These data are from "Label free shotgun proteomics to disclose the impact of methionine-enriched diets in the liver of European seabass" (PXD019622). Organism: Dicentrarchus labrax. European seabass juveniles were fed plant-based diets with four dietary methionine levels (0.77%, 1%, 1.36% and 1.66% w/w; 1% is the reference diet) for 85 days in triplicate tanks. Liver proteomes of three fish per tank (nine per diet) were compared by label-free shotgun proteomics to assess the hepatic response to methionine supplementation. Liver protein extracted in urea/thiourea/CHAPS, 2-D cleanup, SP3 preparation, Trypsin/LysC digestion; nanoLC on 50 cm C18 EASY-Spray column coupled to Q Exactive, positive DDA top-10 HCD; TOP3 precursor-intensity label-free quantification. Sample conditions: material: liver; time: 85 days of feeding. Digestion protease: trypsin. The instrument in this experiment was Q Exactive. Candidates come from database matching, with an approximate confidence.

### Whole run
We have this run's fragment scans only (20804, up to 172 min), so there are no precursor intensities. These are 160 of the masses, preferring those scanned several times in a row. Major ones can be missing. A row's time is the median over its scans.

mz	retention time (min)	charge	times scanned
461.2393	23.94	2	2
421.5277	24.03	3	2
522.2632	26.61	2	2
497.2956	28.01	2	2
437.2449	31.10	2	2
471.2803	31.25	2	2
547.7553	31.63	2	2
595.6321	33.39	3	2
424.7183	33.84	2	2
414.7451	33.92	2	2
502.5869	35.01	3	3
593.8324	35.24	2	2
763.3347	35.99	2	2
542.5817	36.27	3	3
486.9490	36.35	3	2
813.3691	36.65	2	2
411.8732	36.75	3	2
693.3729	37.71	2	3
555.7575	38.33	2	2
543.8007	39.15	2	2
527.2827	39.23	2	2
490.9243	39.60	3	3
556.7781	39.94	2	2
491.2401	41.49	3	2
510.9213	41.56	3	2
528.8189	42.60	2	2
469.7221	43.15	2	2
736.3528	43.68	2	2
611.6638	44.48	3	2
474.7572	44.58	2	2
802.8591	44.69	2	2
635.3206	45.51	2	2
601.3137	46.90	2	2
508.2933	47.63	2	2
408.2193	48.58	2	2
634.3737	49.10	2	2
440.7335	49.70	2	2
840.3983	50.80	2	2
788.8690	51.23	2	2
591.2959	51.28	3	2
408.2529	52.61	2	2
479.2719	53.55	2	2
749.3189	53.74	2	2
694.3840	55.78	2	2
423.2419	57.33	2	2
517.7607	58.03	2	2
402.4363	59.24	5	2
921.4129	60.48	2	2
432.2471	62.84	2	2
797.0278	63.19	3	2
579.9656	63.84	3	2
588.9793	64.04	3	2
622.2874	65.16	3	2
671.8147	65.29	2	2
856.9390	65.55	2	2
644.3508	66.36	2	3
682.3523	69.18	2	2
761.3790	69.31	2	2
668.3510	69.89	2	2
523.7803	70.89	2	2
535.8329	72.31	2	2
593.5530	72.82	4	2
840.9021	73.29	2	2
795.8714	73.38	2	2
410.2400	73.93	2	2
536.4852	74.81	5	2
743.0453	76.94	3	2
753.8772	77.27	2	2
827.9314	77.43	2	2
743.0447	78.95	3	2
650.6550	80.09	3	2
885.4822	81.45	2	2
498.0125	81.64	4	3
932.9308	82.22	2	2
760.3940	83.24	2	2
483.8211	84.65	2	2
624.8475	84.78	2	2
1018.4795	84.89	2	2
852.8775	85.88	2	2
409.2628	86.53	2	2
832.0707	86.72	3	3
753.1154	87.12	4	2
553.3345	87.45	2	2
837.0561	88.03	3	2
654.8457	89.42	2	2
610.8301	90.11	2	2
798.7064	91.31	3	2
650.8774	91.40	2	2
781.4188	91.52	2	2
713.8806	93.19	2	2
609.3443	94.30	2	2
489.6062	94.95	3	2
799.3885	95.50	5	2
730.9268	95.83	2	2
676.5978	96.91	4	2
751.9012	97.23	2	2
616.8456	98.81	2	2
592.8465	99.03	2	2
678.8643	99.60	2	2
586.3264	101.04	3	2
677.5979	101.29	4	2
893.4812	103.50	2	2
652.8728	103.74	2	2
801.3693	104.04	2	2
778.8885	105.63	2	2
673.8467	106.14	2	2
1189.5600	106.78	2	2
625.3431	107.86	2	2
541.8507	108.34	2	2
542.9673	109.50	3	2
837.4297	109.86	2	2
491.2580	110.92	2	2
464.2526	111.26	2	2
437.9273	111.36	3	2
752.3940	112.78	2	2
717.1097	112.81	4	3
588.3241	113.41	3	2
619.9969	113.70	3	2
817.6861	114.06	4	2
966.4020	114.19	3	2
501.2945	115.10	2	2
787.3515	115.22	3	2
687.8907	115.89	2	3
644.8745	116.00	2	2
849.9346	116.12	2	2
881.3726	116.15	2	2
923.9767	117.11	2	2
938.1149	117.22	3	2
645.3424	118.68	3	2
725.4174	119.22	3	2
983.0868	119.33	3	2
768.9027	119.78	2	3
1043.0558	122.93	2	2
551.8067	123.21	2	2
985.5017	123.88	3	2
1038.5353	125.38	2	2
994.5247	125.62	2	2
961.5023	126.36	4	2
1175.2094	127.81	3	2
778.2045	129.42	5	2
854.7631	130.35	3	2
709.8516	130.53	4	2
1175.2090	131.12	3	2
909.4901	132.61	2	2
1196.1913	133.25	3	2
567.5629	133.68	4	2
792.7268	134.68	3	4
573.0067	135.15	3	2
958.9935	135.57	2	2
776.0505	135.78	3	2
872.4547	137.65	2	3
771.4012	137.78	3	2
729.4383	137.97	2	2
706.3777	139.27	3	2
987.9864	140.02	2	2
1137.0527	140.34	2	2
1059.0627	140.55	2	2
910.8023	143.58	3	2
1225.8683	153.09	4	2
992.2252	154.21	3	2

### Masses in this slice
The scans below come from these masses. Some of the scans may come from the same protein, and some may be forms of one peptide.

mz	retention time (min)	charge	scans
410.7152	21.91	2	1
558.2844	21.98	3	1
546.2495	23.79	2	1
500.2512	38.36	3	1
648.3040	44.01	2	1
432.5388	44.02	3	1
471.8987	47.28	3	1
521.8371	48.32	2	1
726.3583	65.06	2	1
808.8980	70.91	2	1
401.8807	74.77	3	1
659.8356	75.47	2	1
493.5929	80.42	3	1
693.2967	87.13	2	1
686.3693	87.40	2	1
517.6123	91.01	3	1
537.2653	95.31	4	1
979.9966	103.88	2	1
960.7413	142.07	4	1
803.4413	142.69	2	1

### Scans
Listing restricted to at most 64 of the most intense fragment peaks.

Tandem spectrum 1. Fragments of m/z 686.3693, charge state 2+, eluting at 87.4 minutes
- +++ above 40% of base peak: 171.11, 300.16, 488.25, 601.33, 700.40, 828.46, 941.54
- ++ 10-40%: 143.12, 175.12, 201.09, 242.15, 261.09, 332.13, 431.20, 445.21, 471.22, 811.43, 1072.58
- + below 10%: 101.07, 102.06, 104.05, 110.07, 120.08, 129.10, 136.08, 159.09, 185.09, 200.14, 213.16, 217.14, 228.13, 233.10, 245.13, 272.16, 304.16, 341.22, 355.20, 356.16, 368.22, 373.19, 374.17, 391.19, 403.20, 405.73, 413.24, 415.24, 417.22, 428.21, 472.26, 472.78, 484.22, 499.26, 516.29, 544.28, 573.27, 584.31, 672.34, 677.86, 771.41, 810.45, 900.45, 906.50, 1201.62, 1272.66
Peaks accounted for: [(488.25, "y4"), (828.46, "y7"), (700.40, "y6"), (601.33, "y5"), (300.16, "b3"), (171.11, "b2"), (941.54, "y8"), (143.12, "a2"), (332.13, "internal-AEM"), (175.12, "y1"), (1072.58, "y9"), (471.22, "y4-NH3"), (201.09, "internal-AE"), (811.43, "y7-NH3"), (431.20, "b4"), (261.09, "internal-EM"), (445.21, "internal-AEML"), (242.15, "internal-LQ"), (373.19, "internal-MLQ"), (1201.62, "y10"), (672.34, "b6"), (341.22, "internal-LQV"), (245.13, "internal-ML"), (104.05, "imm(M)"), (810.45, "y7-H2O"), (217.14, "internal-ML-CO"), (544.28, "b5"), (233.10, "internal-EM-CO"), (102.06, "imm(E)"), (356.16, "internal-EML-H2O"), (228.13, "internal-QV"), (391.19, "y3"), (101.07, "imm(Q)"), (374.17, "internal-EML"), (584.31, "y5-NH3"), (516.29, "a5"), (185.09, "internal-PS"), (472.26, "internal-MLQV"), (771.41, "b7"), (200.14, "internal-QV-CO"), (403.20, "a4"), (213.16, "internal-VL"), (272.16, "a3"), (304.16, "y2"), (405.73, "y7-H2O(2+)"), (1272.66, "y11")]
What it could be:
  VAEMLQVLPSER: 99%

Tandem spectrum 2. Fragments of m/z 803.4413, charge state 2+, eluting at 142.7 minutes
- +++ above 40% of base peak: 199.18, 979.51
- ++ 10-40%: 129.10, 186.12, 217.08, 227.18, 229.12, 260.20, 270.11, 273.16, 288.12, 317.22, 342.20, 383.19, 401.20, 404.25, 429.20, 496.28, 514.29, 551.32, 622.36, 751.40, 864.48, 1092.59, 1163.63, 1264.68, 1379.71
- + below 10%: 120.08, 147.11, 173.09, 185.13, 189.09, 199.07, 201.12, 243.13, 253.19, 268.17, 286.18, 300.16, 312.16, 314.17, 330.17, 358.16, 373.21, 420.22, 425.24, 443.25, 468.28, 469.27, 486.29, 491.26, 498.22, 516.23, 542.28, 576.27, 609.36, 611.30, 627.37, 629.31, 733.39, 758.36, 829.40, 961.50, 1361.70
Peaks accounted for: [(199.18, "a2"), (979.51, "y9"), (227.18, "b2"), (1092.59, "y10"), (1379.71, "y13"), (404.25, "y4"), (622.36, "y6"), (342.20, "b3"), (401.20, "internal-LDTA"), (551.32, "y5"), (288.12, "internal-DTA"), (186.12, "internal-GK"), (864.48, "y8"), (270.11, "internal-DTA-H2O"), (751.40, "y7"), (1163.63, "y11"), (514.29, "b5"), (217.08, "internal-DT"), (1264.68, "y12"), (229.12, "internal-LD"), (317.22, "y3"), (260.20, "y2"), (496.28, "b5-H2O"), (273.16, "internal-SGK"), (429.20, "internal-DLEA"), (120.08, "imm(F)"), (312.16, "internal-LDT-H2O"), (199.07, "internal-DT-H2O"), (330.17, "internal-LDT"), (486.29, "a5"), (300.16, "internal-ALD"), (443.25, "b4"), (425.24, "b4-H2O"), (173.09, "internal-TA"), (286.18, "internal-TAL"), (733.39, "y7-H2O"), (268.17, "internal-TAL-H2O"), (185.13, "internal-AL"), (243.13, "internal-LE"), (420.22, "internal-FSGK"), (314.17, "internal-LEA"), (201.12, "internal-LD-CO"), (627.37, "b6"), (1361.70, "y13-H2O"), (961.50, "y9-H2O"), (189.09, "internal-DT-CO"), (358.16, "internal-DLE"), (609.36, "b6-H2O")]
What it could be:
  LLDTALDLEAFSGKL: 99%

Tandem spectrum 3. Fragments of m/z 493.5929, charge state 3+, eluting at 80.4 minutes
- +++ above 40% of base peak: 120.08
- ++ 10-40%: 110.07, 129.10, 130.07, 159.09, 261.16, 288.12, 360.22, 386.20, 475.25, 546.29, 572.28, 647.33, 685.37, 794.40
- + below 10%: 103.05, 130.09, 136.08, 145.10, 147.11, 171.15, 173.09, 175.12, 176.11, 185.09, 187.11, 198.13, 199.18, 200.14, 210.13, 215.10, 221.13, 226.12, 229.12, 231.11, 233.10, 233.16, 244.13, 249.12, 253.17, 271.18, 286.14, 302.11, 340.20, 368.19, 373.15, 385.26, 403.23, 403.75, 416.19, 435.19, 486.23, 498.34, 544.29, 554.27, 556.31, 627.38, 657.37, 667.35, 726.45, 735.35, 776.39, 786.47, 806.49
Peaks accounted for: [(120.08, "imm(F)"), (129.10, "y1-H2O"), (647.33, "y6"), (261.16, "y2"), (685.37, "b6"), (572.28, "b5"), (546.29, "y5"), (794.40, "y7"), (159.09, "imm(W)"), (475.25, "y4"), (360.22, "y3"), (288.12, "internal-TAD"), (386.20, "b4"), (130.09, "y1-NH3"), (244.13, "y2-NH3"), (373.15, "internal-ADW"), (147.11, "y1"), (271.18, "b3"), (776.39, "y7-H2O"), (368.19, "b4-H2O"), (145.10, "internal-TA-CO"), (435.19, "internal-FTAD"), (657.37, "a6"), (221.13, "internal-FT-CO"), (249.12, "internal-FT"), (187.11, "internal-DV-CO"), (185.09, "b4-NH3(2+)"), (554.27, "b5-H2O"), (486.23, "internal-ADWL"), (302.11, "internal-DW"), (173.09, "internal-TA"), (200.14, "b2"), (253.17, "b3-H2O"), (231.11, "internal-FT-H2O"), (667.35, "b6-H2O"), (215.10, "internal-DV"), (544.29, "a5"), (286.14, "internal-ADV")]
What it could be:
  KAADWLFTADVNK: 99%

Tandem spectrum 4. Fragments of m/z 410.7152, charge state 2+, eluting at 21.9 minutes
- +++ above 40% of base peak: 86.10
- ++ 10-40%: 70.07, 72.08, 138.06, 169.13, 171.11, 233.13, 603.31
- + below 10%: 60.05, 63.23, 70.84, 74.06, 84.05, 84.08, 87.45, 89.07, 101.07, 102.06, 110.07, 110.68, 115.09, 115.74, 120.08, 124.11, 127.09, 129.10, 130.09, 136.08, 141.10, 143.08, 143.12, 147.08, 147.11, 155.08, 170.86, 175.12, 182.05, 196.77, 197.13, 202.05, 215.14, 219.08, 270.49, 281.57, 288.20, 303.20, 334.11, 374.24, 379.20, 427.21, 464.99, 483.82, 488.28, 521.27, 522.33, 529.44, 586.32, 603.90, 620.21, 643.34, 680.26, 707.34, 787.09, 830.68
Peaks accounted for: [(86.10, "imm(L/I)"), (72.08, "imm(V)"), (171.11, "b2"), (102.06, "imm(E)"), (129.10, "y1-H2O"), (707.34, "y7"), (84.05, "imm(E-H2O)"), (84.08, "imm(K-NH3)"), (643.34, "y7-CH4SO"), (143.12, "a2"), (147.11, "y1"), (130.09, "y1-NH3"), (303.20, "y3"), (374.24, "y4"), (334.11, "internal-GEM[Oxidation]"), (521.27, "y5"), (586.32, "y6-CH4SO")]
What it could be:
  LGEM[Oxidation]AGVK: 99%

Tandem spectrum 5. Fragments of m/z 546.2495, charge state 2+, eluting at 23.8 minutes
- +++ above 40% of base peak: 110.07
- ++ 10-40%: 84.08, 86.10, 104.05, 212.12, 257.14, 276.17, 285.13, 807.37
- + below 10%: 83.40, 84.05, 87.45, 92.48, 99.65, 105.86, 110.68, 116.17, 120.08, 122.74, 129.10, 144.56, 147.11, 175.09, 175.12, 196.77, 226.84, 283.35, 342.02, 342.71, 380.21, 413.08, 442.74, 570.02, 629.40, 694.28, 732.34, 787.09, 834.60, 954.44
Peaks accounted for: [(110.07, "imm(H)"), (257.14, "a2"), (807.37, "y6"), (285.13, "b2"), (276.17, "y2"), (86.10, "imm(L/I)"), (954.44, "y7"), (175.12, "y1"), (694.28, "y5"), (120.08, "imm(F)"), (380.21, "b3-H2O"), (84.05, "imm(E-H2O)")]
What it could be:
  HFLC[Carbamidomethyl]EETR: 99%

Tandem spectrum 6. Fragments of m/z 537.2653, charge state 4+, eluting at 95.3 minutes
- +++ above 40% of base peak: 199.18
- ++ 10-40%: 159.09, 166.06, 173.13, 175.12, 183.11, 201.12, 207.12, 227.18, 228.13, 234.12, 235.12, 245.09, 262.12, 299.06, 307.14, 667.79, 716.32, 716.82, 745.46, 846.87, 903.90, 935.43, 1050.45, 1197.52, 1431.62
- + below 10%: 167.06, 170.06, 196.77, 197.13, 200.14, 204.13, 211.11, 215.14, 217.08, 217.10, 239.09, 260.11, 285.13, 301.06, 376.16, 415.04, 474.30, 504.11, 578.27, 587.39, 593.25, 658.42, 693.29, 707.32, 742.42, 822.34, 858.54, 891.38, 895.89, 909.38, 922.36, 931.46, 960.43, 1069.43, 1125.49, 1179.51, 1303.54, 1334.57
Peaks accounted for: [(199.18, "a2"), (227.18, "b2"), (235.12, "internal-PH"), (1197.52, "y9"), (307.14, "y2"), (716.82, "y11(2+) M+1"), (716.32, "y11(2+)"), (262.12, "internal-NF"), (228.13, "internal-IN"), (935.43, "y7"), (1050.45, "y8"), (667.79, "y10(2+)"), (234.12, "internal-NF-CO"), (903.90, "y14(2+)"), (1431.62, "y11"), (207.12, "internal-PH-CO"), (846.87, "y13(2+)"), (578.27, "y4"), (693.29, "y5"), (200.14, "internal-IN-CO"), (1334.57, "y10"), (376.16, "internal-NFN"), (285.13, "internal-HF"), (1179.51, "y9-H2O"), (822.34, "y6"), (707.32, "y11-H2O(2+)"), (960.43, "y15(2+)")]
What it could be:
  ILINFNPHFDLEDRDC[Carbamidomethyl]K: 99%

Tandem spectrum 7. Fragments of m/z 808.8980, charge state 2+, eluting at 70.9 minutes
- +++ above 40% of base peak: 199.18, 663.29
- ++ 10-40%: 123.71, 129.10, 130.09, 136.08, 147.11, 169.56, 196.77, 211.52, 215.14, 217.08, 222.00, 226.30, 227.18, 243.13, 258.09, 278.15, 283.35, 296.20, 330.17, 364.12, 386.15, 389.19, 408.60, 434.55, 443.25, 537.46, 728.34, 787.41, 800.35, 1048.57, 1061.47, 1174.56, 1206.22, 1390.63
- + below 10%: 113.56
Peaks accounted for: [(663.29, "y5"), (199.18, "a2"), (129.10, "y1-H2O"), (217.08, "internal-SE"), (1390.63, "y11"), (215.14, "internal-EL-CO"), (227.18, "b2"), (147.11, "y1"), (330.17, "internal-ISE"), (243.13, "internal-EL"), (1061.47, "y8"), (258.09, "internal-PC[Carbamidomethyl]"), (443.25, "b4"), (278.15, "y2"), (800.35, "y6"), (1174.56, "y9"), (389.19, "y3-NH3"), (386.15, "internal-PC[Carbamidomethyl]Q"), (130.09, "y1-NH3"), (296.20, "b3-H2O")]
What it could be:
  LISELNFHPC[Carbamidomethyl]QMK: 99%

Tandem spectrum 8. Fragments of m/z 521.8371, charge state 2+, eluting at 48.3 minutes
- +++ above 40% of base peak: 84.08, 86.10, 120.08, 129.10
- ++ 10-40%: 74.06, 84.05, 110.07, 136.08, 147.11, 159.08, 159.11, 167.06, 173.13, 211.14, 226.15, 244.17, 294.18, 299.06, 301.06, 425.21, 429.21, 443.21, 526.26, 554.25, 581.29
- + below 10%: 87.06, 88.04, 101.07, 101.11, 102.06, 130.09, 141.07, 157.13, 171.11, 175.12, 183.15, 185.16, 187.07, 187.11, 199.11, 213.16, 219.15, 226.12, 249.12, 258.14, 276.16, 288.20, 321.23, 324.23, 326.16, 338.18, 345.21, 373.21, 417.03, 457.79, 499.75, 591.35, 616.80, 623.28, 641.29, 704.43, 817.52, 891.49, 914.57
Peaks accounted for: [(84.08, "imm(K-NH3)"), (86.10, "imm(L/I)"), (129.10, "y1-H2O"), (120.08, "imm(F)"), (244.17, "y2"), (147.11, "y1"), (74.06, "imm(T)"), (226.15, "b2"), (101.11, "a1"), (130.09, "y1-NH3"), (704.43, "y6"), (914.57, "y8"), (345.21, "y3"), (591.35, "y5"), (324.23, "internal-PLI"), (457.79, "y8(2+)"), (817.52, "y7"), (321.23, "b3-H2O")]
What it could be:
  KPLIVFTPK: 99%

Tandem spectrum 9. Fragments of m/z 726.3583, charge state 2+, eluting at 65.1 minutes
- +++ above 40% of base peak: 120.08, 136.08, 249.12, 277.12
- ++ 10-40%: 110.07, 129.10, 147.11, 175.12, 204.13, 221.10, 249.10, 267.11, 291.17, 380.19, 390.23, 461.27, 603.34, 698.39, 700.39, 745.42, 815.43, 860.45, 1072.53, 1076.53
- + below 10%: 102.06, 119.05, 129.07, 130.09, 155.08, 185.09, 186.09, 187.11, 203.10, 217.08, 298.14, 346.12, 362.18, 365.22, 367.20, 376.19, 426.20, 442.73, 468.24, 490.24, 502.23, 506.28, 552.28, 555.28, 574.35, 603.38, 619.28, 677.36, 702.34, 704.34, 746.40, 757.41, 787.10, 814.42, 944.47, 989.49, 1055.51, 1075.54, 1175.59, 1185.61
Peaks accounted for: [(120.08, "imm(F)"), (136.08, "imm(Y)"), (267.11, "b2"), (249.10, "b2-H2O"), (110.07, "imm(H)"), (204.13, "y2"), (380.19, "b3"), (129.10, "y1-H2O"), (1072.53, "y9"), (147.11, "y1"), (815.43, "y7"), (367.20, "y3"), (187.11, "y2-NH3"), (102.06, "a1"), (702.34, "y6"), (362.18, "b3-H2O"), (130.09, "y1-NH3"), (1055.51, "y9-NH3"), (555.28, "y5"), (490.24, "b4-H2O"), (619.28, "b5-H2O"), (1185.61, "y10"), (468.24, "y4"), (944.47, "y8")]
What it could be:
  EHIQEIFSTYGK: 90%

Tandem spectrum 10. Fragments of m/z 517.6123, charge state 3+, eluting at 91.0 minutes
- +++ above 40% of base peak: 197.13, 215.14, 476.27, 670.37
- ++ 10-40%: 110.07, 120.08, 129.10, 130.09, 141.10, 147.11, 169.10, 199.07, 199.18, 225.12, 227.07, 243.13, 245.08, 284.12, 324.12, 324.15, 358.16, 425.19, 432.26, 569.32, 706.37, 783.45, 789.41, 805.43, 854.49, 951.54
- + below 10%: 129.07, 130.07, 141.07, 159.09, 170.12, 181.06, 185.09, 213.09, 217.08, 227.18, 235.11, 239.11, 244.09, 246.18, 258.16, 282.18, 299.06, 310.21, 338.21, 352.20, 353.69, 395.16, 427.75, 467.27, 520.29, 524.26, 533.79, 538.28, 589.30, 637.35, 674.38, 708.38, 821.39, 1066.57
Peaks accounted for: [(215.14, "a2"), (476.27, "y8(2+)"), (670.37, "y5"), (243.13, "b2"), (783.45, "y6"), (147.11, "y1"), (854.49, "y7"), (951.54, "y8"), (199.18, "internal-LI-CO"), (169.10, "internal-PA"), (432.26, "y3"), (129.10, "y1-H2O"), (141.10, "internal-PA-CO"), (130.09, "y1-NH3"), (569.32, "y4"), (425.19, "internal-THW"), (227.07, "internal-ED-H2O"), (110.07, "imm(H)"), (358.16, "internal-IED"), (225.12, "b2-H2O"), (284.12, "internal-DPA"), (706.37, "internal-PALTHW"), (324.15, "internal-HW"), (245.08, "internal-ED"), (246.18, "y2"), (520.29, "internal-PALTH"), (159.09, "imm(W)"), (239.11, "internal-TH"), (589.30, "y10-H2O(2+)"), (1066.57, "y9"), (533.79, "y9(2+)"), (524.26, "internal-THWV"), (213.09, "internal-DP"), (185.09, "internal-DP-CO"), (338.21, "b3-H2O"), (217.08, "internal-ED-CO"), (282.18, "internal-PAL"), (352.20, "internal-LTH"), (227.18, "internal-LI"), (538.28, "internal-LTHW"), (467.27, "y8-H2O(2+)"), (427.75, "y7(2+)")]
What it could be:
  ELIEDPALTHWVK: 99%

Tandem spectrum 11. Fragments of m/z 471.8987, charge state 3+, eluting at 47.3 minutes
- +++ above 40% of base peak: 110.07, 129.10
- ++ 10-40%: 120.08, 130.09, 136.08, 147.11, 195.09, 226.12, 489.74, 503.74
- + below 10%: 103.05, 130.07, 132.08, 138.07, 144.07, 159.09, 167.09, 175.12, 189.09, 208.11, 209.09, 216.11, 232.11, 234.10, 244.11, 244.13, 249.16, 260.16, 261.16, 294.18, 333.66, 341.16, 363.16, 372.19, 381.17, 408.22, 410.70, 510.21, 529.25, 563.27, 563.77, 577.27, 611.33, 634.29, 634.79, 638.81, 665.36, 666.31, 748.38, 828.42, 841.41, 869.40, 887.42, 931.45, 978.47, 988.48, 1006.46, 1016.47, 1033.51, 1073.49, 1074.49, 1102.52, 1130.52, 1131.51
Peaks accounted for: [(110.07, "imm(H)"), (129.10, "y1-H2O"), (120.08, "imm(F)"), (195.09, "b2"), (130.09, "y1-NH3"), (147.11, "y1"), (503.74, "b8(2+)"), (159.09, "imm(W)"), (638.81, "y10(2+)"), (634.29, "b10(2+)"), (167.09, "a2"), (261.16, "y2"), (529.25, "internal-GWER"), (577.27, "b9(2+)"), (244.13, "y2-NH3"), (1006.46, "b8"), (216.11, "internal-GW-CO"), (244.11, "internal-GW"), (748.38, "y6"), (381.17, "b3"), (341.16, "internal-PGW"), (410.70, "b7(2+)"), (1033.51, "y8"), (510.21, "b4"), (363.16, "b3-H2O"), (408.22, "y3"), (978.47, "a8"), (333.66, "b5(2+)"), (666.31, "b5")]
What it could be:
  HGWERPGWFNK: 99%

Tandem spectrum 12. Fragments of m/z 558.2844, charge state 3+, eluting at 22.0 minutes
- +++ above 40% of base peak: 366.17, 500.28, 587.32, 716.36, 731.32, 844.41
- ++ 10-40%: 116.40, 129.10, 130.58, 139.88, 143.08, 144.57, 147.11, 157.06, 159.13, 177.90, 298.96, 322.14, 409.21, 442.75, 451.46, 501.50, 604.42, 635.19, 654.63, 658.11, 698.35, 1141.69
Peaks accounted for: [(731.32, "b7"), (500.28, "y6"), (587.32, "y7"), (366.17, "b7(2+)"), (716.36, "y8"), (844.41, "b8"), (698.35, "y8-H2O"), (143.08, "b2"), (147.11, "y1"), (129.10, "y1-H2O")]
What it could be:
  AAQAHHDIIESPGAAGK: 90%

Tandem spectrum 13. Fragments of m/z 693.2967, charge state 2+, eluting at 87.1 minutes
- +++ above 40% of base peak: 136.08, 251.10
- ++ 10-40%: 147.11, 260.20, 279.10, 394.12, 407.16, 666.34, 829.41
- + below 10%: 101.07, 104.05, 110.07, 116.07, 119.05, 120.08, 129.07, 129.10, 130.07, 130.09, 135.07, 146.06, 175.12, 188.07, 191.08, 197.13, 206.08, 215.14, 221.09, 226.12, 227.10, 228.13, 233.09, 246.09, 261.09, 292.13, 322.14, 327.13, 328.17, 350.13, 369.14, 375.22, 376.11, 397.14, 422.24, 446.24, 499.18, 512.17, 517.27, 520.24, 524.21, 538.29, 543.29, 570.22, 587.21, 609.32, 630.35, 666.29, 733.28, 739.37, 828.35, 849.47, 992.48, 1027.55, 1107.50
Peaks accounted for: [(251.10, "a2"), (136.08, "imm(Y)"), (279.10, "b2"), (394.12, "b3"), (666.34, "y6"), (829.41, "y7"), (260.20, "y2"), (147.11, "y1"), (407.16, "internal-GAYD"), (129.10, "y1-H2O"), (375.22, "y3"), (1107.50, "y9"), (130.09, "y1-NH3"), (992.48, "y8"), (538.29, "y4"), (101.07, "internal-GA-CO"), (292.13, "internal-YGA"), (376.11, "b3-H2O"), (221.09, "internal-YG"), (350.13, "internal-AYD"), (609.32, "y5"), (129.07, "internal-GA"), (327.13, "internal-YY"), (261.09, "b2-H2O"), (499.18, "internal-DYYG")]
What it could be:
  DYDYYGAYDIK: 99%

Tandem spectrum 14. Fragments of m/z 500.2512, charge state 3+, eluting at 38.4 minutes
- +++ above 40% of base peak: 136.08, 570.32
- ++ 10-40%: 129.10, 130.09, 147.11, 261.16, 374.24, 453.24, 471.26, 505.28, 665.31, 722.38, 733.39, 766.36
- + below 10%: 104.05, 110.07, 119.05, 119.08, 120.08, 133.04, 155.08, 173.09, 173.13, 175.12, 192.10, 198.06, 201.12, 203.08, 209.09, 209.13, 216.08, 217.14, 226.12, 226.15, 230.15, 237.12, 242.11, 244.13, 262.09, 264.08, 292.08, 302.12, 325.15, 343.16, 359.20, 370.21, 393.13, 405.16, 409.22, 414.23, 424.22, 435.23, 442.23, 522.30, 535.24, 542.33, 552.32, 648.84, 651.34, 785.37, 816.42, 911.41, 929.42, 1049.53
Peaks accounted for: [(136.08, "imm(Y)"), (570.32, "b6"), (129.10, "y1-H2O"), (665.31, "y5"), (471.26, "b5"), (766.36, "y6"), (261.16, "y2"), (505.28, "y4"), (374.24, "y3"), (733.39, "b7"), (147.11, "y1"), (453.24, "b5-H2O"), (130.09, "y1-NH3"), (133.04, "imm(C(cam))"), (343.16, "internal-PGST"), (104.05, "imm(M)"), (393.13, "internal-TC[Carbamidomethyl]M"), (262.09, "internal-TC[Carbamidomethyl]"), (552.32, "b6-H2O"), (929.42, "y7"), (155.08, "internal-PG"), (292.08, "internal-C[Carbamidomethyl]M"), (173.13, "internal-TV-CO"), (911.41, "y7-H2O"), (442.23, "internal-PGSTV"), (244.13, "y2-NH3"), (542.33, "a6"), (405.16, "internal-C[Carbamidomethyl]ML"), (242.11, "internal-PGS"), (264.08, "internal-C[Carbamidomethyl]M-CO"), (201.12, "internal-TV"), (370.21, "b4"), (226.15, "b2"), (209.13, "b2-NH3"), (816.42, "b8-H2O")]
What it could be:
  KPGSTVYTC[Carbamidomethyl]MLNK: 99%

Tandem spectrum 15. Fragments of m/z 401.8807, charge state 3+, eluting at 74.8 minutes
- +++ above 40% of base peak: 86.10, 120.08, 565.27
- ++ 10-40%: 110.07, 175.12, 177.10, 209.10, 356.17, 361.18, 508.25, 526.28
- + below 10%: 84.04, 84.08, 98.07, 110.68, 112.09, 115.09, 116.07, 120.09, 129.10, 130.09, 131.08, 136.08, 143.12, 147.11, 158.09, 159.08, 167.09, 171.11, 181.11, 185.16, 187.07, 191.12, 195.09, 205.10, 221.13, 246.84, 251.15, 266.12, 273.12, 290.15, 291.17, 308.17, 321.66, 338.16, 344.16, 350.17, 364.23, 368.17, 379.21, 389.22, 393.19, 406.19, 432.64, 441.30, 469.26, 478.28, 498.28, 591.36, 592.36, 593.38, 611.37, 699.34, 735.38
Peaks accounted for: [(86.10, "imm(L/I)"), (120.08, "imm(F)"), (565.27, "y5"), (175.12, "y1"), (526.28, "b5"), (110.07, "imm(H)"), (361.18, "y3"), (209.10, "b2"), (177.10, "internal-GF-CO"), (508.25, "y4"), (356.17, "b3"), (338.16, "b3-H2O"), (181.11, "a2"), (290.15, "y2"), (344.16, "y3-NH3"), (498.28, "a5"), (273.12, "y2-NH3"), (158.09, "y1-NH3"), (159.08, "internal-AD-CO"), (112.09, "imm(R-NH3)"), (143.12, "internal-IG-CO"), (205.10, "internal-GF"), (735.38, "y7"), (469.26, "b4"), (171.11, "internal-IG"), (389.22, "internal-AFIG"), (187.07, "internal-AD")]
What it could be:
  HAFIGLGFADR: 99%

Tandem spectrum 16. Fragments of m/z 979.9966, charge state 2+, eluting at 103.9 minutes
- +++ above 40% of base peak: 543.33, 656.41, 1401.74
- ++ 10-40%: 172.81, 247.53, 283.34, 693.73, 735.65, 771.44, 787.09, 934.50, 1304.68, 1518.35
Peaks accounted for: [(543.33, "y5"), (1401.74, "y12"), (656.41, "y6"), (1304.68, "y11"), (934.50, "y8"), (771.44, "y7")]
What it could be:
  AGVSQDPQEIYDIPASLR: 90%

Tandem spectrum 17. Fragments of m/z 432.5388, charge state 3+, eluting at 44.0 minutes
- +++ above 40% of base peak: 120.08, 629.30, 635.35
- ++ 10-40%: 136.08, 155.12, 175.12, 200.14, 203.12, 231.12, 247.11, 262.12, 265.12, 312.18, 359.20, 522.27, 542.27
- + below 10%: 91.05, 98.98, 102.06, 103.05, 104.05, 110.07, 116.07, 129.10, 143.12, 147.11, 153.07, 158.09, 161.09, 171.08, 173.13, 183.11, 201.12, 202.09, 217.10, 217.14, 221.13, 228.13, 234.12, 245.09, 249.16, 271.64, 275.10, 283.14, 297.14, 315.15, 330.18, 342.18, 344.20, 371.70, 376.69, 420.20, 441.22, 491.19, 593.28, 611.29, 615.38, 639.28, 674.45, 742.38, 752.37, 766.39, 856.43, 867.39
Peaks accounted for: [(120.08, "imm(F)"), (629.30, "y5"), (136.08, "imm(Y)"), (200.14, "internal-NI-CO"), (312.18, "y2"), (262.12, "internal-FN"), (175.12, "y1"), (542.27, "y4"), (265.12, "a2"), (441.22, "y3"), (742.38, "y6"), (110.07, "imm(H)"), (183.11, "internal-IS-H2O"), (315.15, "y5(2+)"), (102.06, "a1"), (611.29, "y5-H2O"), (201.12, "internal-IS"), (228.13, "internal-NI"), (371.70, "y6(2+)"), (420.20, "y7-NH3(2+)"), (173.13, "internal-IS-CO"), (275.10, "b2-H2O"), (158.09, "y1-NH3"), (856.43, "y7"), (234.12, "internal-FN-CO"), (271.64, "y4(2+)")]
What it could be:
  EYFNISTEHR: 99%

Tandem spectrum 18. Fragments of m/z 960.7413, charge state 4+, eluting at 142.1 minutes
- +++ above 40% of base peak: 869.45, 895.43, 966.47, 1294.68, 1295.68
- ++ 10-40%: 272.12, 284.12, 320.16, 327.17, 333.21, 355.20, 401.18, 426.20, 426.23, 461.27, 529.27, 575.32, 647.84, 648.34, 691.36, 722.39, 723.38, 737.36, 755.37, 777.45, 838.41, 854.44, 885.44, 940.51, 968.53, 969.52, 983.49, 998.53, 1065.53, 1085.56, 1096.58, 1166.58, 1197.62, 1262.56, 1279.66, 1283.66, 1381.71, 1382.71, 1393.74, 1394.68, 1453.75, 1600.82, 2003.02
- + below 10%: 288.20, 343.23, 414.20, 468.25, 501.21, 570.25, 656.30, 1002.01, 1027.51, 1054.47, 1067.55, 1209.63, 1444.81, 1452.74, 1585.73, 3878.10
Peaks accounted for: [(1166.58, "b31(3+)"), (885.44, "b8"), (940.51, "y8"), (777.45, "y7"), (998.53, "b9"), (1283.66, "y11"), (1085.56, "b10"), (2003.02, "b18"), (320.16, "b3"), (1002.01, "b18(2+)"), (343.23, "y3"), (1067.55, "b10-H2O")]
What it could be:
  VYGIESHVLSPAETKDLYPLMNVDDLYGTLYVPK: 90%

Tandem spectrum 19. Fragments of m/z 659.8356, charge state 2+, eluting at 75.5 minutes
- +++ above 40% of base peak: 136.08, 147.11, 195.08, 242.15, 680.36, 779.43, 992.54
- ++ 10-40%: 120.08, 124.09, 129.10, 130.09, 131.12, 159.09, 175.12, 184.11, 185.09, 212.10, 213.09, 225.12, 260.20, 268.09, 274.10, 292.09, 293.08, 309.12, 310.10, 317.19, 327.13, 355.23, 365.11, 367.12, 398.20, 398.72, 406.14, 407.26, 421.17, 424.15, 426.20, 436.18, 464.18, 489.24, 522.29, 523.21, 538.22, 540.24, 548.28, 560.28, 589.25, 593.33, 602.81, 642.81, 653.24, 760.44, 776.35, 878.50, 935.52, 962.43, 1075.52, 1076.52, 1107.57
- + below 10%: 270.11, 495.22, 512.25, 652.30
Peaks accounted for: [(779.43, "y7"), (680.36, "y6"), (992.54, "y10"), (147.11, "y1"), (195.08, "b2-NH3"), (120.08, "imm(F)"), (212.10, "b2"), (407.26, "y3"), (424.15, "b5-NH3"), (129.10, "y1-H2O"), (130.09, "y1-NH3"), (1107.57, "y11"), (310.10, "b3-NH3"), (260.20, "y2"), (602.81, "y12(2+)"), (213.09, "internal-PD"), (593.33, "y5"), (309.12, "b3-H2O"), (327.13, "b3"), (421.17, "internal-SADF"), (522.29, "y4"), (184.11, "a2"), (274.10, "internal-SAD"), (878.50, "y8"), (185.09, "internal-PD-CO"), (367.12, "b4-NH3"), (426.20, "internal-PDGGV"), (523.21, "b6-NH3"), (935.52, "y9"), (540.24, "b6"), (270.11, "internal-PDG"), (512.25, "a6")]
What it could be:
  NPDGGVVSADFIK: 99%

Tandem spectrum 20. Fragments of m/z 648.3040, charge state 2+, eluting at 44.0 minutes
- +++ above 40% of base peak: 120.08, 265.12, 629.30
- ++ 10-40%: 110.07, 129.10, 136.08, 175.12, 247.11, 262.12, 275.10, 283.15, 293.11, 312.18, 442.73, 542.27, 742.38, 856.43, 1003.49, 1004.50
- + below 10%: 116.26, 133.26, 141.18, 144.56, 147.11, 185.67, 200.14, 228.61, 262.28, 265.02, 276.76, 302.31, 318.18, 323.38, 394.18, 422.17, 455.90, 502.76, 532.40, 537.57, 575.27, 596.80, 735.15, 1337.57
Same neutral mass as scan 17, at another charge and at about the same time. Shared peaks include that scan's y1, y2, y4, y5, y6 and y7.
Peaks accounted for: [(120.08, "imm(F)"), (629.30, "y5"), (265.12, "a2"), (136.08, "imm(Y)"), (175.12, "y1"), (856.43, "y7"), (742.38, "y6"), (312.18, "y2"), (262.12, "internal-FN"), (293.11, "b2"), (1004.50, "y8 M+1"), (1003.49, "y8"), (542.27, "y4"), (110.07, "imm(H)"), (275.10, "b2-H2O"), (575.27, "y9-NH3(2+)"), (422.17, "b3-H2O")]
What it could be:
  EYFNISTEHR: 99%

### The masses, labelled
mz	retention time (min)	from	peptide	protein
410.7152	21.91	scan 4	LGEM[Oxidation]AGVK	sardh
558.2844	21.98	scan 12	AAQAHHDIIESPGAAGK	cryz
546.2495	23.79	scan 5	HFLC[Carbamidomethyl]EETR	sec14l7
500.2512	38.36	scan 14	KPGSTVYTC[Carbamidomethyl]MLNK	sardh
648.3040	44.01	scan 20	EYFNISTEHR	NADH dehydrogenase [ubiquinone] 1 beta subcomplex subunit 4 (A0A8P4GJ16)
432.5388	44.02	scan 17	EYFNISTEHR	NADH dehydrogenase [ubiquinone] 1 beta subcomplex subunit 4 (A0A8P4GJ16)
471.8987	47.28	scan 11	HGWERPGWFNK	sardh
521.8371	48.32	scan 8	KPLIVFTPK	OGDH
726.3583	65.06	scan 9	EHIQEIFSTYGK	RRM domain-containing protein (A0A8P4K8U6)
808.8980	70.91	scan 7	LISELNFHPC[Carbamidomethyl]QMK	pitrm1
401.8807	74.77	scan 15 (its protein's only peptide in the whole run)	HAFIGLGFADR	necap2 (rests on one peptide)
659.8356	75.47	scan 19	NPDGGVVSADFIK	sardh
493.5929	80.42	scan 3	KAADWLFTADVNK	sardh
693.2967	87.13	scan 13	DYDYYGAYDIK	sardh
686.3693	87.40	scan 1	VAEMLQVLPSER	sec14l7
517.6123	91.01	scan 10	ELIEDPALTHWVK	NADH dehydrogenase [ubiquinone] 1 beta subcomplex subunit 4 (A0A8P4GJ16)
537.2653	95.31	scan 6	ILINFNPHFDLEDRDC[Carbamidomethyl]K	Neuropilin (A0A8C4HSJ4)
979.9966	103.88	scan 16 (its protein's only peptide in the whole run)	AGVSQDPQEIYDIPASLR	bcar1 (rests on one peptide)
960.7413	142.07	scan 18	VYGIESHVLSPAETKDLYPLMNVDDLYGTLYVPK	sardh
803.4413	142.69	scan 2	LLDTALDLEAFSGKL	OGDH

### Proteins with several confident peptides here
- Scans 1 and 5: 2 peptides of SEC14-like protein 2 (sec14l7, A0A8C4DZT9). These scans cover residues 208-215 and 330-341 of its 399 residues.
- Scans 2 and 8: 2 peptides of 2-oxoglutarate dehydrogenase complex component E1 (OGDH, A0A8P4FZA4). These scans cover residues 873-881 and 1030-1044 of its 1044 residues.
- Scans 3, 4, 11, 13, 14, 18 and 19: 7 peptides of Sarcosine dehydrogenase, mitochondrial (sardh, A0A8C4IHZ6). These scans cover residues 171-204, 275-282, 500-510, 518-528, 585-610 and 869-881 of its 916 residues.
- Scans 10, 17 and 20: 2 peptides of NADH dehydrogenase [ubiquinone] 1 beta subcomplex subunit 4 (A0A8P4GJ16). These scans cover residues 61-70 and 98-110 of its 168 residues.